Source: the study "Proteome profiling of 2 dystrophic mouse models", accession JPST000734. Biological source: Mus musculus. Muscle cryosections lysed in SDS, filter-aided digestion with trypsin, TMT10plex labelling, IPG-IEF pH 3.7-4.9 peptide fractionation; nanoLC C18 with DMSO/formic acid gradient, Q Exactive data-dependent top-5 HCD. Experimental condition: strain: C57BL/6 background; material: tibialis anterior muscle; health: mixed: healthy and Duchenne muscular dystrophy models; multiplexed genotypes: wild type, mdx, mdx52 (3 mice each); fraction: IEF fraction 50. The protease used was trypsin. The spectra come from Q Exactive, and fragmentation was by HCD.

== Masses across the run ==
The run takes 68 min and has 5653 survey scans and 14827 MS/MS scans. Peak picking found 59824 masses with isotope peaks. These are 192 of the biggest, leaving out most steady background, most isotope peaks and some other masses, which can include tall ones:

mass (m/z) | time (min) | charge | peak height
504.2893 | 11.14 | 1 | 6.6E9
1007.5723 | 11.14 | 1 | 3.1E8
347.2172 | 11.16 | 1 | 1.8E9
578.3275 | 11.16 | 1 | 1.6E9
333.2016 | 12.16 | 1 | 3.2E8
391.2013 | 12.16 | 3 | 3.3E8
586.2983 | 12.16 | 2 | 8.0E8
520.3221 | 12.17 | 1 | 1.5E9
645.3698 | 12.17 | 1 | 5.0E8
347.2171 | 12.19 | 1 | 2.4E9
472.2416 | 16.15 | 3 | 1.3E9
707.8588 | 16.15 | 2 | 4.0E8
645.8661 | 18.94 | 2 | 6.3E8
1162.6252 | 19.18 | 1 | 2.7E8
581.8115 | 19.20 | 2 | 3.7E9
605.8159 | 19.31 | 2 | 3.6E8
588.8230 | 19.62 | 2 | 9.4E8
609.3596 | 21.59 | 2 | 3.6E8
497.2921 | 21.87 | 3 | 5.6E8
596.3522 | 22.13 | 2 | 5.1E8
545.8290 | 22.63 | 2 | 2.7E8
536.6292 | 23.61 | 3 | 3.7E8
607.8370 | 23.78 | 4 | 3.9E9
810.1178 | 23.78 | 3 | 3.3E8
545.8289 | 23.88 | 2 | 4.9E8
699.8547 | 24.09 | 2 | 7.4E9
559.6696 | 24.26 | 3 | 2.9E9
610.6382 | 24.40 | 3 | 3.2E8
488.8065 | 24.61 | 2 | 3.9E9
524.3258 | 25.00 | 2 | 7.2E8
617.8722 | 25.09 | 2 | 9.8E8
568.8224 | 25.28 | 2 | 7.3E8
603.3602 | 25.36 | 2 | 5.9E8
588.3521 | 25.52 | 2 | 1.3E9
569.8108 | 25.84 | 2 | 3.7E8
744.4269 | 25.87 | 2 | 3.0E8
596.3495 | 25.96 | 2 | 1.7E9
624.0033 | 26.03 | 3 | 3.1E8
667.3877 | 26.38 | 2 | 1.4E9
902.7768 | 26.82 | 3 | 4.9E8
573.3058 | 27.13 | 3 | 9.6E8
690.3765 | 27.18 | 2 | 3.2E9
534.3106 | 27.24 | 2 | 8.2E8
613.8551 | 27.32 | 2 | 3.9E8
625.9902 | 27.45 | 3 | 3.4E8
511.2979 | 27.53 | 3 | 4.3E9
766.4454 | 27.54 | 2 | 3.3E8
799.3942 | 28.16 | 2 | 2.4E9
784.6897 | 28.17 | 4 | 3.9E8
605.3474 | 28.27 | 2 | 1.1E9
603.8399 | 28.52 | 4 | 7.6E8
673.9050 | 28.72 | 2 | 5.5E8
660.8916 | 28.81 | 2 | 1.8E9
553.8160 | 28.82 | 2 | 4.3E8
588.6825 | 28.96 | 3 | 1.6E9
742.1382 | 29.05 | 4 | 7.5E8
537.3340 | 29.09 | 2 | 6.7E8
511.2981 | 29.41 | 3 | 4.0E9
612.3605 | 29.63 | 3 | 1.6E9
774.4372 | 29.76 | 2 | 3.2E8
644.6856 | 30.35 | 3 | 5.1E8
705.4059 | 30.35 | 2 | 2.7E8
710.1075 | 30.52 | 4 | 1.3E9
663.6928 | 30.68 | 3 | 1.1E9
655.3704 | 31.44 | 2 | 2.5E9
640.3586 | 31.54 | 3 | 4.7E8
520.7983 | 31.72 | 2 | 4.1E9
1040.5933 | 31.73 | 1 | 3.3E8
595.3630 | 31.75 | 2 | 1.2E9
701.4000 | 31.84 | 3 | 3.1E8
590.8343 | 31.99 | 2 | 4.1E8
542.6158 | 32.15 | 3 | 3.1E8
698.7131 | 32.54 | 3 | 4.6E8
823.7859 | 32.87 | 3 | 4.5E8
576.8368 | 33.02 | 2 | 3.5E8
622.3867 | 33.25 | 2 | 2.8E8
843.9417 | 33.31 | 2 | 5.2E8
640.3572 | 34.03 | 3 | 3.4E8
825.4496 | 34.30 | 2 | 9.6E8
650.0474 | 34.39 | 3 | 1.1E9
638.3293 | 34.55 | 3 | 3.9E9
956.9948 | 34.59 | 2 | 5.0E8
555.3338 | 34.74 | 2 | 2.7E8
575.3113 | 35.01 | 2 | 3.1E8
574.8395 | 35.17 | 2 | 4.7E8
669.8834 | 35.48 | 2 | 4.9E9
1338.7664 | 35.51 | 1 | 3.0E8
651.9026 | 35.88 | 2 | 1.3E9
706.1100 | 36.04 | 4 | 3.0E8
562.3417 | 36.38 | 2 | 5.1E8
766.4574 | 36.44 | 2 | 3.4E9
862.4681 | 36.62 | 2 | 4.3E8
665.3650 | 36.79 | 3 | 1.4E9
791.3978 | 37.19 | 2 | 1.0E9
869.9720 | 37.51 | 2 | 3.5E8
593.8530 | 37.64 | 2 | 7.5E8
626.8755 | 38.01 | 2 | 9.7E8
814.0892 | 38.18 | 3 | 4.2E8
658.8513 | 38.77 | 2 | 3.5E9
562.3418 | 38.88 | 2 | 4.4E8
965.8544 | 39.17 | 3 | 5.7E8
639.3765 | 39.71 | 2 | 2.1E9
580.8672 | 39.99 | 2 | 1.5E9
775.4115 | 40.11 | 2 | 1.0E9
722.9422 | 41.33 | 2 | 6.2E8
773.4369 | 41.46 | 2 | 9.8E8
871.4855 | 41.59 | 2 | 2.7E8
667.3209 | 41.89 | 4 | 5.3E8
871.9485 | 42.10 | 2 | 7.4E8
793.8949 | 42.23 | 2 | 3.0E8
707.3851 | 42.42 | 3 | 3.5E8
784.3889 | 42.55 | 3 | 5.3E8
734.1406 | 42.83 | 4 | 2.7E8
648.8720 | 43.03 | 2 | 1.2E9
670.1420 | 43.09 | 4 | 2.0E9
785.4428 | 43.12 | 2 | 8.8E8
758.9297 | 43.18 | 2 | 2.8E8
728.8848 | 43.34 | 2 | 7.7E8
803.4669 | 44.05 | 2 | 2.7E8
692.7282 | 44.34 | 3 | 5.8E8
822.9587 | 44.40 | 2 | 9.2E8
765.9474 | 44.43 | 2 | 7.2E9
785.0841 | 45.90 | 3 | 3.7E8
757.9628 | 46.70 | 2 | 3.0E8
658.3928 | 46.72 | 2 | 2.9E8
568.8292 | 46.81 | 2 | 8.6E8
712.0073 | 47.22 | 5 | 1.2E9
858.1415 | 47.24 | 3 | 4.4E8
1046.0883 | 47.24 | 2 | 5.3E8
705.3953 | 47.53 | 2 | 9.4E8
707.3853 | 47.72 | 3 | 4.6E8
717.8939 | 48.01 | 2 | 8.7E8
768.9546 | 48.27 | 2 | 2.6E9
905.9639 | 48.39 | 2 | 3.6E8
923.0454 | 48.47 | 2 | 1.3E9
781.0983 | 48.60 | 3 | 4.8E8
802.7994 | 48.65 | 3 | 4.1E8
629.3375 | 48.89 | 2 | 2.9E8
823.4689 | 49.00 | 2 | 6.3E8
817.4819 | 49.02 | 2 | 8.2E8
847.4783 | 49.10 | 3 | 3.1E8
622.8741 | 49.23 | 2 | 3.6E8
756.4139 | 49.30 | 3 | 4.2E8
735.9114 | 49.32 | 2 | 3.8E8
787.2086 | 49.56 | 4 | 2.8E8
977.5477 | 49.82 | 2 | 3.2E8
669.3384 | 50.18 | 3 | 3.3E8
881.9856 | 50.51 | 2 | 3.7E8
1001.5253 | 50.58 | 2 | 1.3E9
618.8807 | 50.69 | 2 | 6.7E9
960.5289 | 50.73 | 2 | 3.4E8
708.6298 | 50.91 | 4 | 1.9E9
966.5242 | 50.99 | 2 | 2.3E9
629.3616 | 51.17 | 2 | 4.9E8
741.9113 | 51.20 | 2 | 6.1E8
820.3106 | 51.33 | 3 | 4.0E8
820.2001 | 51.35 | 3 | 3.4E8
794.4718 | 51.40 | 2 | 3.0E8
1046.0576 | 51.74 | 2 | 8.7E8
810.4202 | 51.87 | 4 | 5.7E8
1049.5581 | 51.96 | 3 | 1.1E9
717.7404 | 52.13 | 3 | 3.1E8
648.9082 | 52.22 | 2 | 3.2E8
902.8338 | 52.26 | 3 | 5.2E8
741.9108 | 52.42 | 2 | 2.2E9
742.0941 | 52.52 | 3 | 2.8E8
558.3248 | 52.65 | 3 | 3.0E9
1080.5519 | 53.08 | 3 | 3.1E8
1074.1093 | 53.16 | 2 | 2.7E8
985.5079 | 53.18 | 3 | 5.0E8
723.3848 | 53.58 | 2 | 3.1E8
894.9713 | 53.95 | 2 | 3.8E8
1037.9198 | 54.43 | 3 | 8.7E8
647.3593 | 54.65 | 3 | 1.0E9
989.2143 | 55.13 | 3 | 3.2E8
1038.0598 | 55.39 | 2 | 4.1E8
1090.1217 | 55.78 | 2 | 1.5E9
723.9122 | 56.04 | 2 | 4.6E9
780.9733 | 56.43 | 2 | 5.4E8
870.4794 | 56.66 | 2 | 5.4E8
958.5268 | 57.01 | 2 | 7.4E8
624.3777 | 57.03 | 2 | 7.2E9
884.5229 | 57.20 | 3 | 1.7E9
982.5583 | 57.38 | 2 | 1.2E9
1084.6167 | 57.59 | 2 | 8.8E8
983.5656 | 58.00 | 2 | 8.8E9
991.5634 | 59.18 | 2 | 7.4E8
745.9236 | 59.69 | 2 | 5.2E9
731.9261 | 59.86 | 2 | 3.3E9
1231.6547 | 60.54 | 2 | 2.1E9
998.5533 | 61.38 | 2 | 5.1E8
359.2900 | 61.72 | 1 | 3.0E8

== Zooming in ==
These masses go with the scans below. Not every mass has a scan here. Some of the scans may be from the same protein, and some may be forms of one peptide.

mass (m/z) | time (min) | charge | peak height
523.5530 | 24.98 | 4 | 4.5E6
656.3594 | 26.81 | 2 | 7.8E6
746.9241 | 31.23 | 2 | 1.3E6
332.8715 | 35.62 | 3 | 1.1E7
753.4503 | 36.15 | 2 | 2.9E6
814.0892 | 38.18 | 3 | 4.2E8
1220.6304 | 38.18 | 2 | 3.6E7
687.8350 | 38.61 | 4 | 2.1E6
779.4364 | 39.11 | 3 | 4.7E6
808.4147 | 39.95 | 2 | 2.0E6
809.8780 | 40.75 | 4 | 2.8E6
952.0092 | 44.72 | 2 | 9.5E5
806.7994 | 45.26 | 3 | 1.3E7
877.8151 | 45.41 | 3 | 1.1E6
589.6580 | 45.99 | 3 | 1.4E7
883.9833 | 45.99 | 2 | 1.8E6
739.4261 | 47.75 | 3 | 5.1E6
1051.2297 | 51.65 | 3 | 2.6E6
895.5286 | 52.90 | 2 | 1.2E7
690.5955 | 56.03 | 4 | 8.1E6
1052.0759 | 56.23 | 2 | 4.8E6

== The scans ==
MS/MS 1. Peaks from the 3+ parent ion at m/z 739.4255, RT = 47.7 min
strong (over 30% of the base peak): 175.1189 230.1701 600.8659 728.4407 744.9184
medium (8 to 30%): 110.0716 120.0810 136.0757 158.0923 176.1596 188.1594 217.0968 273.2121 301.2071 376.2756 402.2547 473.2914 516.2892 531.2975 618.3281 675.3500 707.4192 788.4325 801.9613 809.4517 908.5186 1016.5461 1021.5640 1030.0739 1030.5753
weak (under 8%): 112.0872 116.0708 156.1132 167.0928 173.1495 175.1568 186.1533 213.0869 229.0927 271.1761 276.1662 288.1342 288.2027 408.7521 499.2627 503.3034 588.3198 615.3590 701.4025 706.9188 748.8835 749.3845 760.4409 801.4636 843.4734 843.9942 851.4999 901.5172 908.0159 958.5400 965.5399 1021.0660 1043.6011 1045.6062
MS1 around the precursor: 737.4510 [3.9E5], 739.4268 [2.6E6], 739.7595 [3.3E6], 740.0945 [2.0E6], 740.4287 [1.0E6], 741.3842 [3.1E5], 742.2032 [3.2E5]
Best hit: [TMT6plex]-ATESGILDK[TMT6plex]DLVNNLR
How sure: very strong, 99%
Assigned peaks:
* 175.1189 = y1+ +R
* 288.2027 = y2+ +L
* 516.2892 = y4+ +NN
* 615.3590 = y5+ +V
* 728.4407 = y6+ +L
* 843.4734 = y7+ +D
* 600.8659 = y8++ +K[TMT6plex]
* 958.5400 = y15++
* 301.2071 = b1+ +[TMT6plex]-A
* 402.2547 = b2+ +T
* 531.2975 = b3+ +E
* 618.3281 = b4+ +S
* 675.3500 = b5+ +G
* 788.4325 = b6+ +I
* 901.5172 = b7+ +L
* 1016.5461 = b8+ +D
* 744.9184 = b10++ +K[TMT6plex]D
* 801.4636 = b11++ +L
* 908.0159 = b13++ +VN
* 158.0923 = y1-NH3+
* 271.1761 = y2-NH3+
* 499.2627 = y4-NH3+
* 273.2121 = a1+
* 503.3034 = a3+
* 760.4409 = a6+
* 229.0927 = NN internal
* 473.2914 = DK[TMT6plex] internal
* 588.3198 = DK[TMT6plex]D internal
* 701.4025 = LDK[TMT6plex]D internal
* 112.0872 = immonium R-NH3
* 230.1701 = cleaved tag
* 801.9613 = b11++ 13C
* 908.5186 = b13++ 13C

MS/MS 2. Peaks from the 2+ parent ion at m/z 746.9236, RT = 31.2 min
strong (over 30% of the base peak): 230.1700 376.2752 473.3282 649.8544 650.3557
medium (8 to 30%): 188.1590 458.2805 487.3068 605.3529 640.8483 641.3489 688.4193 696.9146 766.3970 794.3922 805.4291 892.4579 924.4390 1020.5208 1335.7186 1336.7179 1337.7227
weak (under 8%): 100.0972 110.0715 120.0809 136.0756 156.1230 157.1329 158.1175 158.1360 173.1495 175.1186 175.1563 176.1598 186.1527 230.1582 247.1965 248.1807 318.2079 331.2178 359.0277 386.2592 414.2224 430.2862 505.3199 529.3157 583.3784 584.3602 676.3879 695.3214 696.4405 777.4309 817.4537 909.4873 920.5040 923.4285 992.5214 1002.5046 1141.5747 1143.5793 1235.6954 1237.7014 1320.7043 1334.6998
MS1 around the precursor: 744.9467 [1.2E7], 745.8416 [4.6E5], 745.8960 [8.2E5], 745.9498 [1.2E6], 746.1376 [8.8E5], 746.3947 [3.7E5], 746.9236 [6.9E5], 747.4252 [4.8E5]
Best hit: [TMT6plex]-K[Succinyl]FAESQPK[TMT6plex]
How sure: strong, 90%
Assigned peaks:
* 376.2752 = y1+ +K[TMT6plex]
* 473.3282 = y2+ +P
* 688.4193 = y4+ +SQ
* 817.4537 = y5+ +E
* 458.2805 = b1+ +[TMT6plex]-K[Succinyl]
* 605.3529 = b2+ +F
* 676.3879 = b3+ +A
* 805.4291 = b4+ +E
* 892.4579 = b5+ +S
* 1020.5208 = b6+ +Q
* 583.3784 = y3-H2O+
* 584.3602 = y3-NH3+
* 1002.5046 = b6-H2O+
* 430.2862 = a1+
* 777.4309 = a4+
* 992.5214 = a6+
* 120.0809 = immonium F
* 230.1700 = cleaved tag

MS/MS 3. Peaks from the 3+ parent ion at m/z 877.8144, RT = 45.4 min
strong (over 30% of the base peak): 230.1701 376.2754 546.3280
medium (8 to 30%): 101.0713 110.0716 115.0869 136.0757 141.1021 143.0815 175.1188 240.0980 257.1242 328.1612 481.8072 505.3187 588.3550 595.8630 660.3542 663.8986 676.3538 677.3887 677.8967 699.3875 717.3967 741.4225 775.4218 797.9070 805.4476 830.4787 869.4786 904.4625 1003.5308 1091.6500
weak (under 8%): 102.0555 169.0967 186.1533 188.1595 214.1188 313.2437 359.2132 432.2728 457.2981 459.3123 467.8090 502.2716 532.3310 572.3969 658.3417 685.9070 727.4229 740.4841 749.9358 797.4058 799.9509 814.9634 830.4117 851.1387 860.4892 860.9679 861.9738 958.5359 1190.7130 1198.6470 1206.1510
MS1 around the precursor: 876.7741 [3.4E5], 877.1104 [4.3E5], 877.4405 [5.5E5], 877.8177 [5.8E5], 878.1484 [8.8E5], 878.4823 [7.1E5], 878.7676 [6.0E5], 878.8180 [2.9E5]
Best hit: [TMT6plex]-EFK[TMT6plex]VEVYQQQIEM[Oxidation]EK[TMT6plex]
How sure: very strong, 99%
Assigned peaks:
* 376.2754 = y1+ +K[TMT6plex]
* 505.3187 = y2+ +E
* 359.2132 = b1+ +[TMT6plex]-E
* 432.2728 = b3++ +FK[TMT6plex]
* 481.8072 = b4++ +V
* 1091.6500 = b5+ +E
* 546.3280 = b5++
* 1190.7130 = b6+ +V
* 595.8630 = b6++
* 677.3887 = b7++ +Y
* 741.4225 = b8++ +Q
* 805.4476 = b9++ +Q
* 869.4786 = b10++ +Q
* 588.3550 = y3-CH4SO+
* 717.3967 = y4-CH4SO+
* 830.4787 = y5-CH4SO+
* 958.5359 = y6-CH4SO+
* 860.9679 = b10-NH3++
* 101.0713 = immonium Q
* 102.0555 = immonium E
* 136.0757 = immonium Y
* 230.1701 = cleaved tag
* 677.8967 = b7++ 13C

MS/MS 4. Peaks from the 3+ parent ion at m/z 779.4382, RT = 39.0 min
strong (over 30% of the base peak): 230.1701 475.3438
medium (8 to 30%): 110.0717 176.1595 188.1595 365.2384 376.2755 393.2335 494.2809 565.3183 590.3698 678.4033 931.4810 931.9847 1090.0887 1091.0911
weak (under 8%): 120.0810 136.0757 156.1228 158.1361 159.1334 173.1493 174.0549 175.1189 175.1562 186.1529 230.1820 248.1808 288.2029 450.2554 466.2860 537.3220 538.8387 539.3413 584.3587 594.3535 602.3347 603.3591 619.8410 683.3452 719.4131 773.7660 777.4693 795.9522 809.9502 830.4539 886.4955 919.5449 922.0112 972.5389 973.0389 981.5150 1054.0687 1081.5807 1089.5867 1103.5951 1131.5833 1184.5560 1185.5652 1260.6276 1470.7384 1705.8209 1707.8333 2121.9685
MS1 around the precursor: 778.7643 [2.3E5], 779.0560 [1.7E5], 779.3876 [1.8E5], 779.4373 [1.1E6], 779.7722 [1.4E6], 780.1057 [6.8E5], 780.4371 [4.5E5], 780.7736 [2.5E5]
Best hit: [TMT6plex]-YTALVD[Dehydrated]QEEK[TMT6plex]EDVK[TMT6plex]
How sure: moderate, 80%
Alternatives: [TMT6plex]-YTALVDQE[Dehydrated]EK[TMT6plex]EDVK[TMT6plex] - very weak, 5%; none of these - very weak, 15%
Same sequence; the site is what is uncertain.
Assigned peaks (first sequence):
* 376.2755 = y1+ +K[TMT6plex]
* 475.3438 = y2+ +V
* 590.3698 = y3+ +D
* 719.4131 = y4+ +E
* 538.8387 = y5++ +K[TMT6plex]
* 603.3591 = y6++ +E
* 886.4955 = y11++
* 922.0112 = y12++ +A
* 972.5389 = y13++ +T
* 393.2335 = b1+ +[TMT6plex]-Y
* 494.2809 = b2+ +T
* 565.3183 = b3+ +A
* 678.4033 = b4+ +L
* 777.4693 = b5+ +V
* 1131.5833 = b8+ +D[Dehydrated]QE
* 1260.6276 = b9+ +E
* 931.4810 = b12++ +K[TMT6plex]ED
* 594.3535 = y6-H2O++
* 365.2384 = a1+
* 466.2860 = a2+
* 537.3220 = a3+
* 1103.5951 = a8+
* 773.7660 = precursor-NH3+++
* 602.3347 = K[TMT6plex]ED internal
* 136.0757 = immonium Y
* 230.1701 = cleaved tag
* 539.3413 = y5++ 13C
* 931.9847 = b12++ 13C
* 973.0389 = y13++ 13C

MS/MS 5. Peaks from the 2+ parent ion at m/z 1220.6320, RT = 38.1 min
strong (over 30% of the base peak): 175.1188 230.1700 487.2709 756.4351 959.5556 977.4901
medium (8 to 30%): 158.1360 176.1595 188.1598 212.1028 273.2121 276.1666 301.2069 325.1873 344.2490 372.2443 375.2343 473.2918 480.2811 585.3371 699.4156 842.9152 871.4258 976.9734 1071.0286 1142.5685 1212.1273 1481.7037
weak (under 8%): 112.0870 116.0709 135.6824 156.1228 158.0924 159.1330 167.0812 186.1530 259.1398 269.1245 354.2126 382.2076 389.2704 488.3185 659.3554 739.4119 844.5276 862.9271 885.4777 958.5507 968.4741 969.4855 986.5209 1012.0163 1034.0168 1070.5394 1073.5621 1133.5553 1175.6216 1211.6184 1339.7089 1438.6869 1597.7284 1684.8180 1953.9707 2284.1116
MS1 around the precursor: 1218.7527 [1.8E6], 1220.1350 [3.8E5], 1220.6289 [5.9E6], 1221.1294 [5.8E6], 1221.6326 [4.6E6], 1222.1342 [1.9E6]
Best hit: [TMT6plex]-AADK[TMT6plex]DTC[Carbamidomethyl]FSTEGPNLVTR
How sure: very strong, 99%
Assigned peaks:
* 175.1188 = y1+ +R
* 276.1666 = y2+ +T
* 375.2343 = y3+ +V
* 488.3185 = y4+ +L
* 699.4156 = y6+ +PN
* 756.4351 = y7+ +G
* 885.4777 = y8+ +E
* 986.5209 = y9+ +T
* 1073.5621 = y10+ +S
* 1481.7037 = y13+ +TC[Carbamidomethyl]F
* 1953.9707 = y15+ +K[TMT6plex]D
* 977.4901 = y15++
* 1070.5394 = y17++ +AD
* 301.2069 = b1+ +[TMT6plex]-A
* 372.2443 = b2+ +A
* 487.2709 = b3+ +D
* 844.5276 = b4+ +K[TMT6plex]
* 959.5556 = b5+ +D
* 1684.8180 = b11+
* 842.9152 = b11++
* 871.4258 = b12++ +G
* 976.9734 = b14++ +PN
* 158.0924 = y1-NH3+
* 259.1398 = y2-NH3+
* 585.3371 = y5-NH3+
* 739.4119 = y7-NH3+
* 273.2121 = a1+
* 344.2490 = a2+
* 1211.6184 = precursor-H2O++
* 212.1028 = PN internal
* 269.1245 = GPN internal
* 325.1873 = PNL internal
* 382.2076 = GPNL internal
* 473.2918 = DK[TMT6plex] internal
* 659.3554 = ADK[TMT6plex]D internal
* 112.0870 = immonium R-NH3
* 230.1700 = cleaved tag
* 1212.1273 = precursor-H2O++ 13C

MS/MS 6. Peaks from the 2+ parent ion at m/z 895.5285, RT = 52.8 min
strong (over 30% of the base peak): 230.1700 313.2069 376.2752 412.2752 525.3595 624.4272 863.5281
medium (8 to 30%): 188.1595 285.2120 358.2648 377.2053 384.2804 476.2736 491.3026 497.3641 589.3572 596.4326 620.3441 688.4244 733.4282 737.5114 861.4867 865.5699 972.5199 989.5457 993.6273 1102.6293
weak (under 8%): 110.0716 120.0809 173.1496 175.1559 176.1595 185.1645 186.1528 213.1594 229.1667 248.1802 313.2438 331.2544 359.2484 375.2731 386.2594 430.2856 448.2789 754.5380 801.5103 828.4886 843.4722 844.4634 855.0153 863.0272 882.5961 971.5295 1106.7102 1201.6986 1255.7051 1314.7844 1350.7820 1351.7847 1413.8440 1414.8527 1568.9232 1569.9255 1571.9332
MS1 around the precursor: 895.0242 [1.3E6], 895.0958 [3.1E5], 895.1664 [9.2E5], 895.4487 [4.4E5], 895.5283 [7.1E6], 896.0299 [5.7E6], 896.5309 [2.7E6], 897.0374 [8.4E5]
Best hit: [TMT6plex]-M[Oxidation]VLVLQQLEDK[TMT6plex]
How sure: very strong, 99%
Assigned peaks:
* 376.2752 = y1+ +K[TMT6plex]
* 491.3026 = y2+ +D
* 620.3441 = y3+ +E
* 733.4282 = y4+ +L
* 861.4867 = y5+ +Q
* 989.5457 = y6+ +Q
* 1102.6293 = y7+ +L
* 1201.6986 = y8+ +V
* 1314.7844 = y9+ +L
* 1413.8440 = y10+ +V
* 377.2053 = b1+ +[TMT6plex]-M[Oxidation]
* 476.2736 = b2+ +V
* 589.3572 = b3+ +L
* 688.4244 = b4+ +V
* 801.5103 = b5+ +L
* 358.2648 = y1-H2O+
* 359.2484 = y1-NH3+
* 843.4722 = y5-H2O+
* 844.4634 = y5-NH3+
* 971.5295 = y6-H2O+
* 972.5199 = y6-NH3+
* 412.2752 = b2-CH4SO+
* 525.3595 = b3-CH4SO+
* 624.4272 = b4-CH4SO+
* 737.5114 = b5-CH4SO+
* 865.5699 = b6-CH4SO+
* 993.6273 = b7-CH4SO+
* 1106.7102 = b8-CH4SO+
* 1350.7820 = b10-CH4SO+
* 448.2789 = a2+
* 863.5281 = precursor-CH4SO++
* 230.1700 = cleaved tag
* 1351.7847 = b10-CH4SO+ 13C
* 1414.8527 = y10+ 13C

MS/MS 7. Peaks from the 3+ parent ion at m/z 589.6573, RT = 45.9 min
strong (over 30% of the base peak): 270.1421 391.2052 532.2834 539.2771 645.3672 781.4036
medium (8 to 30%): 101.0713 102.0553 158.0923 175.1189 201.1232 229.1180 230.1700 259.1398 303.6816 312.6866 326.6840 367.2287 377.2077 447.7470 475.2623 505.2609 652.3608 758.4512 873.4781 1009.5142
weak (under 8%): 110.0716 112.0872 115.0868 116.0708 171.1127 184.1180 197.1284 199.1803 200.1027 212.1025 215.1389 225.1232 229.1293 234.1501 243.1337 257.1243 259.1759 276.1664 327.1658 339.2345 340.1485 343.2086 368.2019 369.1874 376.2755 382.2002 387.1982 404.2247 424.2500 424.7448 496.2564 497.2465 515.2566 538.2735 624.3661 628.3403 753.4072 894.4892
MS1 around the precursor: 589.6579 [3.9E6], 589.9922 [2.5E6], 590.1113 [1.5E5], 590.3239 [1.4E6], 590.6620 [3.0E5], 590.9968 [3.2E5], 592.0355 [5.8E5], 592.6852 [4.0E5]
Best hit: [TMT6plex]-HGDLELDILGAQTR
How sure: very strong, 99%
Assigned peaks:
* 175.1189 = y1+ +R
* 276.1664 = y2+ +T
* 404.2247 = y3+ +Q
* 475.2623 = y4+ +A
* 532.2834 = y5+ +G
* 645.3672 = y6+ +L
* 758.4512 = y7+ +I
* 873.4781 = y8+ +D
* 367.2287 = b1+ +[TMT6plex]-H
* 184.1180 = b1++
* 424.2500 = b2+ +G
* 539.2771 = b3+ +D
* 270.1421 = b3++
* 652.3608 = b4+ +L
* 326.6840 = b4++
* 781.4036 = b5+ +E
* 391.2052 = b5++
* 894.4892 = b6+ +L
* 447.7470 = b6++
* 1009.5142 = b7+ +D
* 505.2609 = b7++
* 158.0923 = y1-NH3+
* 259.1398 = y2-NH3+
* 387.1982 = y3-NH3+
* 229.1293 = y4-H2O++
* 515.2566 = y5-NH3+
* 628.3403 = y6-NH3+
* 382.2002 = b5-H2O++
* 496.2564 = b7-H2O++
* 339.2345 = a1+
* 624.3661 = a4+
* 753.4072 = a5+
* 171.1127 = LG internal
* 200.1027 = AQ internal
* 201.1232 = DL-CO internal
* 215.1389 = LE-CO internal
* 225.1232 = LE-H2O internal
* 229.1180 = DL internal
* 243.1337 = LE internal
* 257.1243 = GAQ internal
* 101.0713 = immonium Q
* 102.0553 = immonium E
* 110.0716 = immonium H
* 112.0872 = immonium R-NH3
* 230.1700 = cleaved tag

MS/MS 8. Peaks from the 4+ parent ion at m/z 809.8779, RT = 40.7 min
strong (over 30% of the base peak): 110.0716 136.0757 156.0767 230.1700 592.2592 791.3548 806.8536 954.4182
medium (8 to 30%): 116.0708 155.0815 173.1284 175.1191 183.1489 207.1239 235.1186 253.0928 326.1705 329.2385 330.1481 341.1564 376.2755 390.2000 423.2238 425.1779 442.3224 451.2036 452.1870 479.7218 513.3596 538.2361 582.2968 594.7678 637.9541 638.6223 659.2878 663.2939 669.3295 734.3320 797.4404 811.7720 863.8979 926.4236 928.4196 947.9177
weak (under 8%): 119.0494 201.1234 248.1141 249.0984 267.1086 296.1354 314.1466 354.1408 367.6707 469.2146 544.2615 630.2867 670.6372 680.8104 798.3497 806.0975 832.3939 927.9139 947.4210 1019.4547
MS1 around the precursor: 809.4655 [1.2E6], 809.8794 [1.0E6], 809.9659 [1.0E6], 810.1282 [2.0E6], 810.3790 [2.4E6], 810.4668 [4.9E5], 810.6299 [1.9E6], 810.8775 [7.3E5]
Best hit: [TMT6plex]-C[Carbamidomethyl]SDAAGYPHATHDLEGPPLDAYSIQGQH
How sure: very strong, 99%
Assigned peaks:
* 156.0767 = y1+ +H
* 341.1564 = y3+ +GQ
* 469.2146 = y4+ +Q
* 582.2968 = y5+ +I
* 669.3295 = y6+ +S
* 832.3939 = y7+ +Y
* 390.2000 = b1+ +[TMT6plex]-C[Carbamidomethyl]
* 592.2592 = b3+ +SD
* 663.2939 = b4+ +A
* 734.3320 = b5+ +A
* 791.3548 = b6+ +G
* 954.4182 = b7+ +Y
* 594.7678 = b9++ +PH
* 630.2867 = b10++ +A
* 680.8104 = b11++ +T
* 806.8536 = b13++ +HD
* 538.2361 = b13+++
* 927.9139 = b15++ +LE
* 637.9541 = b16+++ +G
* 267.1086 = y2-NH3+
* 451.2036 = y4-H2O+
* 452.1870 = y4-NH3+
* 947.4210 = b16-H2O++
* 926.4236 = a7+
* 155.0815 = GP internal
* 173.1284 = SI-CO internal
* 201.1234 = SI internal
* 207.1239 = PH-CO internal
* 235.1186 = PH internal
* 253.0928 = HD internal
* 314.1466 = QGQ internal
* 326.1705 = PLD internal
* 354.1408 = THD internal
* 423.2238 = PPLD internal
* 425.1779 = ATHD internal
* 544.2615 = PHATH internal
* 659.2878 = PHATHD internal
* 110.0716 = immonium H
* 136.0757 = immonium Y
* 230.1700 = cleaved tag
* 947.9177 = b16-H2O++ 13C

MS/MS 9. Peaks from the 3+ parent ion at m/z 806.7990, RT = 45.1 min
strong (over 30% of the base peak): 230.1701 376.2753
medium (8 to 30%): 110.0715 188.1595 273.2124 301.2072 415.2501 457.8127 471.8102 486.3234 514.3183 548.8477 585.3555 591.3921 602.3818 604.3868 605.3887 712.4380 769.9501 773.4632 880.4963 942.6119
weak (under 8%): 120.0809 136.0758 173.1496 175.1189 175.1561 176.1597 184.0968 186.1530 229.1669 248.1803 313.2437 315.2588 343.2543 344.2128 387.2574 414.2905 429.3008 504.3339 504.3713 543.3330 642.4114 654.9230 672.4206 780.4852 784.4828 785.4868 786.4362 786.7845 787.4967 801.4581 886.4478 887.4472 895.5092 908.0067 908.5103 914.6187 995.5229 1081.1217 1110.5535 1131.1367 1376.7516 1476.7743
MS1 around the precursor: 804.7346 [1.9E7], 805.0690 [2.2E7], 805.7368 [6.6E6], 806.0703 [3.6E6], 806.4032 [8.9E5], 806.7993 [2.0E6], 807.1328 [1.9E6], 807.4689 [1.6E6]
Best hit: [TMT6plex]-ANVAK[TMT6plex]PGLVDDFEK[Succinyl]K[TMT6plex]
How sure: strong, 90%
Assigned peaks:
* 376.2753 = y1+ +K[TMT6plex]
* 604.3868 = y2+ +K[Succinyl]
* 880.4963 = y4+ +FE
* 995.5229 = y5+ +D
* 1110.5535 = y6+ +D
* 1476.7743 = y10+
* 301.2072 = b1+ +[TMT6plex]-A
* 415.2501 = b2+ +N
* 514.3183 = b3+ +V
* 585.3555 = b4+ +A
* 942.6119 = b5+ +K[TMT6plex]
* 471.8102 = b5++
* 548.8477 = b7++ +PG
* 605.3887 = b8++ +L
* 654.9230 = b9++ +V
* 712.4380 = b10++ +D
* 769.9501 = b11++ +D
* 908.0067 = b13++ +FE
* 908.5103 = y11-H2O++
* 273.2124 = a1+
* 387.2574 = a2+
* 486.3234 = a3+
* 914.6187 = a5+
* 429.3008 = AK[TMT6plex] internal
* 642.4114 = NVAK[TMT6plex] internal
* 120.0809 = immonium F
* 230.1701 = cleaved tag

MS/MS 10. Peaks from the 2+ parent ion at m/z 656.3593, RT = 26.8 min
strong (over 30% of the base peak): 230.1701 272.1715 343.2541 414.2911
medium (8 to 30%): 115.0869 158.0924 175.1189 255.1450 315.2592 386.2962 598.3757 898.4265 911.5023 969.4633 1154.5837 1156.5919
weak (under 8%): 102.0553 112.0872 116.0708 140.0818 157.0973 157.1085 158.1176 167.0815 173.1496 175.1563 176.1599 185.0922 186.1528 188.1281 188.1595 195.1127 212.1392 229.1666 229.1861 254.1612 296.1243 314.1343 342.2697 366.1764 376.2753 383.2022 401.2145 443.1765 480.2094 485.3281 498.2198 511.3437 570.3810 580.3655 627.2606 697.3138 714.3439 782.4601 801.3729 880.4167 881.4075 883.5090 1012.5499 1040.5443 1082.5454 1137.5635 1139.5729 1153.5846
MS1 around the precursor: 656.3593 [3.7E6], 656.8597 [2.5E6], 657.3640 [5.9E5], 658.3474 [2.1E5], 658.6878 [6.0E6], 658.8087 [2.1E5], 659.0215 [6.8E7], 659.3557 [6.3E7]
Best hit: [TMT6plex]-LAPSPSEEPR
How sure: very strong, 99%
Assigned peaks:
* 175.1189 = y1+ +R
* 272.1715 = y2+ +P
* 401.2145 = y3+ +E
* 714.3439 = y6+ +PSE
* 801.3729 = y7+ +S
* 898.4265 = y8+ +P
* 969.4633 = y9+ +A
* 343.2541 = b1+ +[TMT6plex]-L
* 414.2911 = b2+ +A
* 511.3437 = b3+ +P
* 598.3757 = b4+ +S
* 782.4601 = b6+ +PS
* 911.5023 = b7+ +E
* 1040.5443 = b8+ +E
* 157.1085 = y1-H2O+
* 158.0924 = y1-NH3+
* 254.1612 = y2-H2O+
* 255.1450 = y2-NH3+
* 383.2022 = y3-H2O+
* 697.3138 = y6-NH3+
* 880.4167 = y8-H2O+
* 881.4075 = y8-NH3+
* 580.3655 = b4-H2O+
* 315.2592 = a1+
* 386.2962 = a2+
* 570.3810 = a4+
* 883.5090 = a7+
* 1012.5499 = a8+
* 157.0973 = PS-CO internal
* 167.0815 = PS-H2O internal
* 185.0922 = PS internal
* 296.1243 = PSE-H2O internal
* 314.1343 = PSE internal
* 443.1765 = PSEE internal
* 498.2198 = PSPSE internal
* 627.2606 = PSPSEE internal
* 102.0553 = immonium E
* 112.0872 = immonium R-NH3
* 230.1701 = cleaved tag

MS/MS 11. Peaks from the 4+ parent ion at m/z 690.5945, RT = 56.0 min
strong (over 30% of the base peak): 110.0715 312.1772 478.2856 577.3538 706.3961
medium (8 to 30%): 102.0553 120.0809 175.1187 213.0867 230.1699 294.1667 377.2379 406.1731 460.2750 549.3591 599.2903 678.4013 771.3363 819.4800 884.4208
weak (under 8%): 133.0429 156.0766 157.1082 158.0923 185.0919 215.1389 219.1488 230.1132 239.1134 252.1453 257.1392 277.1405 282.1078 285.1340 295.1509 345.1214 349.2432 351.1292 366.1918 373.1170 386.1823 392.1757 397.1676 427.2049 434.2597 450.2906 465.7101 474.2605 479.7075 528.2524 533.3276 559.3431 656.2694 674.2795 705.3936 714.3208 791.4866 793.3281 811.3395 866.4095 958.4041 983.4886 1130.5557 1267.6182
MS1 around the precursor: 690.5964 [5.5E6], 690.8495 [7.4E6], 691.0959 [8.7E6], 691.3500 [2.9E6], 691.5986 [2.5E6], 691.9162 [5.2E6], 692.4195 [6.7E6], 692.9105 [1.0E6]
Best hit: [TMT6plex]-FTVELPDC[Carbamidomethyl]SLTHFVLGDATDHR
How sure: very strong, 99%
Assigned peaks:
* 175.1187 = y1+ +R
* 312.1772 = y2+ +H
* 427.2049 = y3+ +D
* 528.2524 = y4+ +T
* 599.2903 = y5+ +A
* 714.3208 = y6+ +D
* 771.3363 = y7+ +G
* 884.4208 = y8+ +L
* 983.4886 = y9+ +V
* 1130.5557 = y10+ +F
* 1267.6182 = y11+ +H
* 377.2379 = b1+ +[TMT6plex]-F
* 478.2856 = b2+ +T
* 577.3538 = b3+ +V
* 706.3961 = b4+ +E
* 819.4800 = b5+ +L
* 157.1082 = y1-H2O+
* 158.0923 = y1-NH3+
* 294.1667 = y2-H2O+
* 295.1509 = y2-NH3+
* 866.4095 = y8-H2O+
* 460.2750 = b2-H2O+
* 559.3431 = b3-H2O+
* 349.2432 = a1+
* 450.2906 = a2+
* 549.3591 = a3+
* 678.4013 = a4+
* 791.4866 = a5+
* 185.0919 = PD-CO internal
* 213.0867 = PD internal
* 215.1389 = LT internal
* 239.1134 = TH internal
* 257.1392 = HF-CO internal
* 285.1340 = HF internal
* 373.1170 = PDC[Carbamidomethyl] internal
* 386.1823 = THF internal
* 674.2795 = PDC[Carbamidomethyl]SLT internal
* 102.0553 = immonium E
* 110.0715 = immonium H
* 120.0809 = immonium F
* 133.0429 = immonium C(cam)
* 230.1699 = cleaved tag

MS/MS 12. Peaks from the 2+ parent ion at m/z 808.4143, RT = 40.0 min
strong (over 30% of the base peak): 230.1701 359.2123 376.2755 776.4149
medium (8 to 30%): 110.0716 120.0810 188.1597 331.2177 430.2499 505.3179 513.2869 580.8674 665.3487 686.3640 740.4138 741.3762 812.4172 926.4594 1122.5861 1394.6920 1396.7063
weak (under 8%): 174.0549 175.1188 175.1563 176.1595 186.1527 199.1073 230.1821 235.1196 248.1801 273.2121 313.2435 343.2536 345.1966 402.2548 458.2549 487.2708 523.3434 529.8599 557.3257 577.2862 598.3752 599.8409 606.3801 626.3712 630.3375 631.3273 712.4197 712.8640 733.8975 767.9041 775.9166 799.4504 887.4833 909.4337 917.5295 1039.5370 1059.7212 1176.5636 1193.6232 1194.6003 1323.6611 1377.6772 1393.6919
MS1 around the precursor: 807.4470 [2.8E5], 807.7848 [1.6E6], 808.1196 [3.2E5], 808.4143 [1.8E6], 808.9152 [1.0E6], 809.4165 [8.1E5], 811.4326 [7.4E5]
Best hit: [TMT6plex]-EAM[Oxidation]LNFC[Carbamidomethyl]EK[TMT6plex]
How sure: very strong, 99%
Assigned peaks:
* 376.2755 = y1+ +K[TMT6plex]
* 505.3179 = y2+ +E
* 665.3487 = y3+ +C[Carbamidomethyl]
* 812.4172 = y4+ +F
* 926.4594 = y5+ +N
* 1039.5370 = y6+ +L
* 359.2123 = b1+ +[TMT6plex]-E
* 430.2499 = b2+ +A
* 577.2862 = b3+ +M[Oxidation]
* 909.4337 = y5-NH3+
* 1122.5861 = y7-CH4SO+
* 1193.6232 = y8-CH4SO+
* 513.2869 = b3-CH4SO+
* 626.3712 = b4-CH4SO+
* 740.4138 = b5-CH4SO+
* 887.4833 = b6-CH4SO+
* 331.2177 = a1+
* 402.2548 = a2+
* 776.4149 = precursor-CH4SO++
* 120.0810 = immonium F
* 230.1701 = cleaved tag

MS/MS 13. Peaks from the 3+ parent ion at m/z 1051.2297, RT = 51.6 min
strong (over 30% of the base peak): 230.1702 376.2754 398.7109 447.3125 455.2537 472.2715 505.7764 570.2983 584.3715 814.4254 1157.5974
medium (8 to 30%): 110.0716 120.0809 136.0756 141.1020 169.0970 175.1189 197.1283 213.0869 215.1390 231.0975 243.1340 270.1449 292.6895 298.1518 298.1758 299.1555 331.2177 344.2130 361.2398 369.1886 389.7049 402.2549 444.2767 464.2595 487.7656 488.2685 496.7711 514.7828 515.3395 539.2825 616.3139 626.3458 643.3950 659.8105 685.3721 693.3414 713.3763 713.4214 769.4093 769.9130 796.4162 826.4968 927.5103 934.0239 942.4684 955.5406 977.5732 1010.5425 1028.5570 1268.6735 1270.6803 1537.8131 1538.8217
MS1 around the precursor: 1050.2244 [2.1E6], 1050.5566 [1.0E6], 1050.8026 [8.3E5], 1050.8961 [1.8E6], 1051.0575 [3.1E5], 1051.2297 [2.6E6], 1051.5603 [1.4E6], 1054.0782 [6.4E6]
Best hit: none found

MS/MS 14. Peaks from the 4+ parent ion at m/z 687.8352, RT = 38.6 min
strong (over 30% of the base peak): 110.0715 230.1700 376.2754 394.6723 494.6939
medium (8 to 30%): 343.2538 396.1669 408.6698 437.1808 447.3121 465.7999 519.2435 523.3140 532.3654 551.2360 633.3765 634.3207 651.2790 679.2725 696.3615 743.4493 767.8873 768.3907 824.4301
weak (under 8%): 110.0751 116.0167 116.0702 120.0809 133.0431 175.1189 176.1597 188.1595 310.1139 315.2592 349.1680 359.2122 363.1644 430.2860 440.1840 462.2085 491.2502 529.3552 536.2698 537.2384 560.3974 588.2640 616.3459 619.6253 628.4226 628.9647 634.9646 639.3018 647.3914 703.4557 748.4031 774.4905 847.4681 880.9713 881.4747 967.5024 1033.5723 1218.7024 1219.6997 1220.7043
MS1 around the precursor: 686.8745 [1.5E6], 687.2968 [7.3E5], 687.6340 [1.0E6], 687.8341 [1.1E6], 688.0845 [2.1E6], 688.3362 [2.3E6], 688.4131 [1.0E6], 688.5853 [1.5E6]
Best hit: [TMT6plex]-EC[Carbamidomethyl]C[Carbamidomethyl]HGDLLE[Methyl]C[Carbamidomethyl]ADDRAE[Methyl]LAK[TMT6plex]
How sure: strong, 90%
Assigned peaks:
* 376.2754 = y1+ +K[TMT6plex]
* 447.3121 = y2+ +A
* 560.3974 = y3+ +L
* 703.4557 = y4+ +E[Methyl]
* 774.4905 = y5+ +A
* 465.7999 = y6++ +R
* 523.3140 = y7++ +D
* 616.3459 = y9++ +AD
* 696.3615 = y10++ +C[Carbamidomethyl]
* 767.8873 = y11++ +E[Methyl]
* 824.4301 = y12++ +L
* 880.9713 = y13++ +L
* 359.2122 = b1+ +[TMT6plex]-E
* 519.2435 = b2+ +C[Carbamidomethyl]
* 679.2725 = b3+ +C[Carbamidomethyl]
* 408.6698 = b4++ +H
* 437.1808 = b5++ +G
* 494.6939 = b6++ +D
* 551.2360 = b7++ +L
* 430.2860 = y2-NH3+
* 491.2502 = a2+
* 651.2790 = a3+
* 310.1139 = HGD internal
* 110.0715 = immonium H
* 133.0431 = immonium C(cam)
* 230.1700 = cleaved tag
* 768.3907 = y11++ 13C
* 881.4747 = y13++ 13C

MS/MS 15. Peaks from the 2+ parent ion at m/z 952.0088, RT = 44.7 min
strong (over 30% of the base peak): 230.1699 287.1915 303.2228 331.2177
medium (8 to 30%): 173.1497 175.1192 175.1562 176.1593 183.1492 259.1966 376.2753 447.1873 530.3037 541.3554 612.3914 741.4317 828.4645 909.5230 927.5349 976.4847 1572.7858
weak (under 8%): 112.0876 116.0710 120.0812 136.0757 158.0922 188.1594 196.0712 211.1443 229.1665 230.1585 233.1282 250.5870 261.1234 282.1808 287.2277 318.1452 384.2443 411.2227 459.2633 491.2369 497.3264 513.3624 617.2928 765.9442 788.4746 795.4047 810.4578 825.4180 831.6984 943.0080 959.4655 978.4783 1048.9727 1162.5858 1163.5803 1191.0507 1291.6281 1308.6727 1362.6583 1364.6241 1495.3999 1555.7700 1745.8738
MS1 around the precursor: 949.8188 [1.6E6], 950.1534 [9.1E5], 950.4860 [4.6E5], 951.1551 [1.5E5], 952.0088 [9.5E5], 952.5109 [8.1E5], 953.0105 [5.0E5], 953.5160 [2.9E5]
Best hit: [TMT6plex]-TPLAESVPYGEAVANR
How sure: very strong, 99%
Assigned peaks:
* 175.1192 = y1+ +R
* 459.2633 = y4+ +VAN
* 530.3037 = y5+ +A
* 976.4847 = y9+
* 1162.5858 = y11+ +SV
* 1291.6281 = y12+ +E
* 1362.6583 = y13+ +A
* 1572.7858 = y15+ +PL
* 331.2177 = b1+ +[TMT6plex]-T
* 541.3554 = b3+ +PL
* 612.3914 = b4+ +A
* 741.4317 = b5+ +E
* 828.4645 = b6+ +S
* 927.5349 = b7+ +V
* 158.0922 = y1-NH3+
* 959.4655 = y9-NH3+
* 1555.7700 = y15-NH3+
* 810.4578 = b6-H2O+
* 909.5230 = b7-H2O+
* 303.2228 = a1+
* 513.3624 = a3+
* 943.0080 = precursor-H2O++
* 183.1492 = PL-CO internal
* 211.1443 = PL internal
* 233.1282 = PY-CO internal
* 261.1234 = PY internal
* 282.1808 = PLA internal
* 318.1452 = PYG internal
* 411.2227 = PLAE internal
* 447.1873 = PYGE internal
* 617.2928 = PYGEAV internal
* 112.0876 = immonium R-NH3
* 136.0757 = immonium Y
* 230.1699 = cleaved tag
* 1163.5803 = y11+ 13C

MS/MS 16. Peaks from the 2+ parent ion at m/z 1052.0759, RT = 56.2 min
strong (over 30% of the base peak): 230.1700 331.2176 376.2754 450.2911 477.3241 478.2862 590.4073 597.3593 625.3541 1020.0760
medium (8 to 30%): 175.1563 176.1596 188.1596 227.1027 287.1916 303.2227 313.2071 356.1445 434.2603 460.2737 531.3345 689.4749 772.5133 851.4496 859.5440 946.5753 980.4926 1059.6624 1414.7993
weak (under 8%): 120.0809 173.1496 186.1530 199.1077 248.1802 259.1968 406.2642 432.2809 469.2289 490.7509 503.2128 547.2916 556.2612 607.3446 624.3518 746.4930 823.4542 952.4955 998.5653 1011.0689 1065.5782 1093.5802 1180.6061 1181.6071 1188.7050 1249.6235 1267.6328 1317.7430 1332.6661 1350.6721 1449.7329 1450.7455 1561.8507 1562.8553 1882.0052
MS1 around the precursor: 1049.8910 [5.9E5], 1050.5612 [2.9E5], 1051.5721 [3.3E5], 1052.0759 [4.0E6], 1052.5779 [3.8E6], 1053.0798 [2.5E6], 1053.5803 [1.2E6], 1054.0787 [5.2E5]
Best hit: [TMT6plex]-TFFPEEISSM[Oxidation]VLTK[TMT6plex]
How sure: very strong, 99%
Assigned peaks:
* 376.2754 = y1+ +K[TMT6plex]
* 477.3241 = y2+ +T
* 590.4073 = y3+ +L
* 689.4749 = y4+ +V
* 331.2176 = b1+ +[TMT6plex]-T
* 478.2862 = b2+ +F
* 625.3541 = b3+ +F
* 851.4496 = b5+ +PE
* 980.4926 = b6+ +E
* 1093.5802 = b7+ +I
* 1180.6061 = b8+ +S
* 1267.6328 = b9+ +S
* 772.5133 = y5-CH4SO+
* 859.5440 = y6-CH4SO+
* 946.5753 = y7-CH4SO+
* 1059.6624 = y8-CH4SO+
* 1188.7050 = y9-CH4SO+
* 1317.7430 = y10-CH4SO+
* 1414.7993 = y11-CH4SO+
* 460.2737 = b2-H2O+
* 607.3446 = b3-H2O+
* 1249.6235 = b9-H2O+
* 1350.6721 = b10-CH4SO+
* 303.2227 = a1+
* 450.2911 = a2+
* 597.3593 = a3+
* 823.4542 = a5+
* 952.4955 = a6+
* 1065.5782 = a7+
* 1020.0760 = precursor-CH4SO++
* 199.1077 = PE-CO internal
* 227.1027 = PE internal
* 356.1445 = PEE internal
* 469.2289 = PEEI internal
* 503.2128 = FPEE internal
* 556.2612 = PEEIS internal
* 120.0809 = immonium F
* 230.1700 = cleaved tag
* 1181.6071 = b8+ 13C

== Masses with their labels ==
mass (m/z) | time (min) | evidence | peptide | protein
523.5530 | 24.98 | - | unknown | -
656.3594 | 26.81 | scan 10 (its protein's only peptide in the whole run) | [TMT6plex]-LAPSPSEEPR | Lmo7 (rests on one peptide)
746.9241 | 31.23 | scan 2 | [TMT6plex]-K[Succinyl]FAESQPK[TMT6plex] | Eef1g
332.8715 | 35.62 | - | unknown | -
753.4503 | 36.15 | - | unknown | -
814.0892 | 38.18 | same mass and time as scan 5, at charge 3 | [TMT6plex]-AADK[TMT6plex]DTC[Carbamidomethyl]FSTEGPNLVTR | Alb
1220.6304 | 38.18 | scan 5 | [TMT6plex]-AADK[TMT6plex]DTC[Carbamidomethyl]FSTEGPNLVTR | Alb
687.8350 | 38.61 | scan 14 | [TMT6plex]-EC[Carbamidomethyl]C[Carbamidomethyl]HGDLLE[Methyl]C[Carbamidomethyl]ADDRAE[Methyl]LAK[TMT6plex] | Alb
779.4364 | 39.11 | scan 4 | [TMT6plex]-YTALVD[Dehydrated]QEEK[TMT6plex]EDVK[TMT6plex] (site uncertain) | Atp5pd
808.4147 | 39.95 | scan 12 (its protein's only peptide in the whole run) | [TMT6plex]-EAM[Oxidation]LNFC[Carbamidomethyl]EK[TMT6plex] | Lmod1 (rests on one peptide)
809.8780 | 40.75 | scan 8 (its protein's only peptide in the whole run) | [TMT6plex]-C[Carbamidomethyl]SDAAGYPHATHDLEGPPLDAYSIQGQH | Pcbp1 (rests on one peptide)
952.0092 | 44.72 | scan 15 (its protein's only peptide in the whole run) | [TMT6plex]-TPLAESVPYGEAVANR | Ppp1r21 (rests on one peptide)
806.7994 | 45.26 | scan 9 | [TMT6plex]-ANVAK[TMT6plex]PGLVDDFEK[Succinyl]K[TMT6plex] | Atp5pd
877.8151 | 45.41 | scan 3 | [TMT6plex]-EFK[TMT6plex]VEVYQQQIEM[Oxidation]EK[TMT6plex] | Macf1
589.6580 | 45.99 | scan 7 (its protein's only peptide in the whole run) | [TMT6plex]-HGDLELDILGAQTR | Cspg4 (rests on one peptide)
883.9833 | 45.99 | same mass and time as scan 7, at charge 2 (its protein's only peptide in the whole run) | [TMT6plex]-HGDLELDILGAQTR | Cspg4 (rests on one peptide)
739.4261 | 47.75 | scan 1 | [TMT6plex]-ATESGILDK[TMT6plex]DLVNNLR | Macf1
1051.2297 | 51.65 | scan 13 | unknown | -
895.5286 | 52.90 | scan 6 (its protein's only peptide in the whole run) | [TMT6plex]-M[Oxidation]VLVLQQLEDK[TMT6plex] | Gstt2 (rests on one peptide)
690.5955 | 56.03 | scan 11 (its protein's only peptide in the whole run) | [TMT6plex]-FTVELPDC[Carbamidomethyl]SLTHFVLGDATDHR | Cmpk2 (rests on one peptide)
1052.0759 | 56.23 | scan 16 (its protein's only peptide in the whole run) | [TMT6plex]-TFFPEEISSM[Oxidation]VLTK[TMT6plex] | Hspa2 (rests on one peptide)

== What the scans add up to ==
- Scans 1 and 3: 2 peptides of Microtubule-actin cross-linking factor 1, isoforms 1/2/3/4 (Macf1, Q9QXZ0). These scans cover residues 1908-1923 and 6114-6128 of its 7354 residues.
- Scans 4 and 9: 2 peptides of ATP synthase peripheral stalk subunit d, mitochondrial (Atp5pd, Q9DCX2). These scans cover residues 59-73 and 86-99 of its 161 residues.
- Scans 5 and 14: 2 peptides of Albumin (Alb, P07724). These scans cover residues 268-286 and 585-602 of its 608 residues.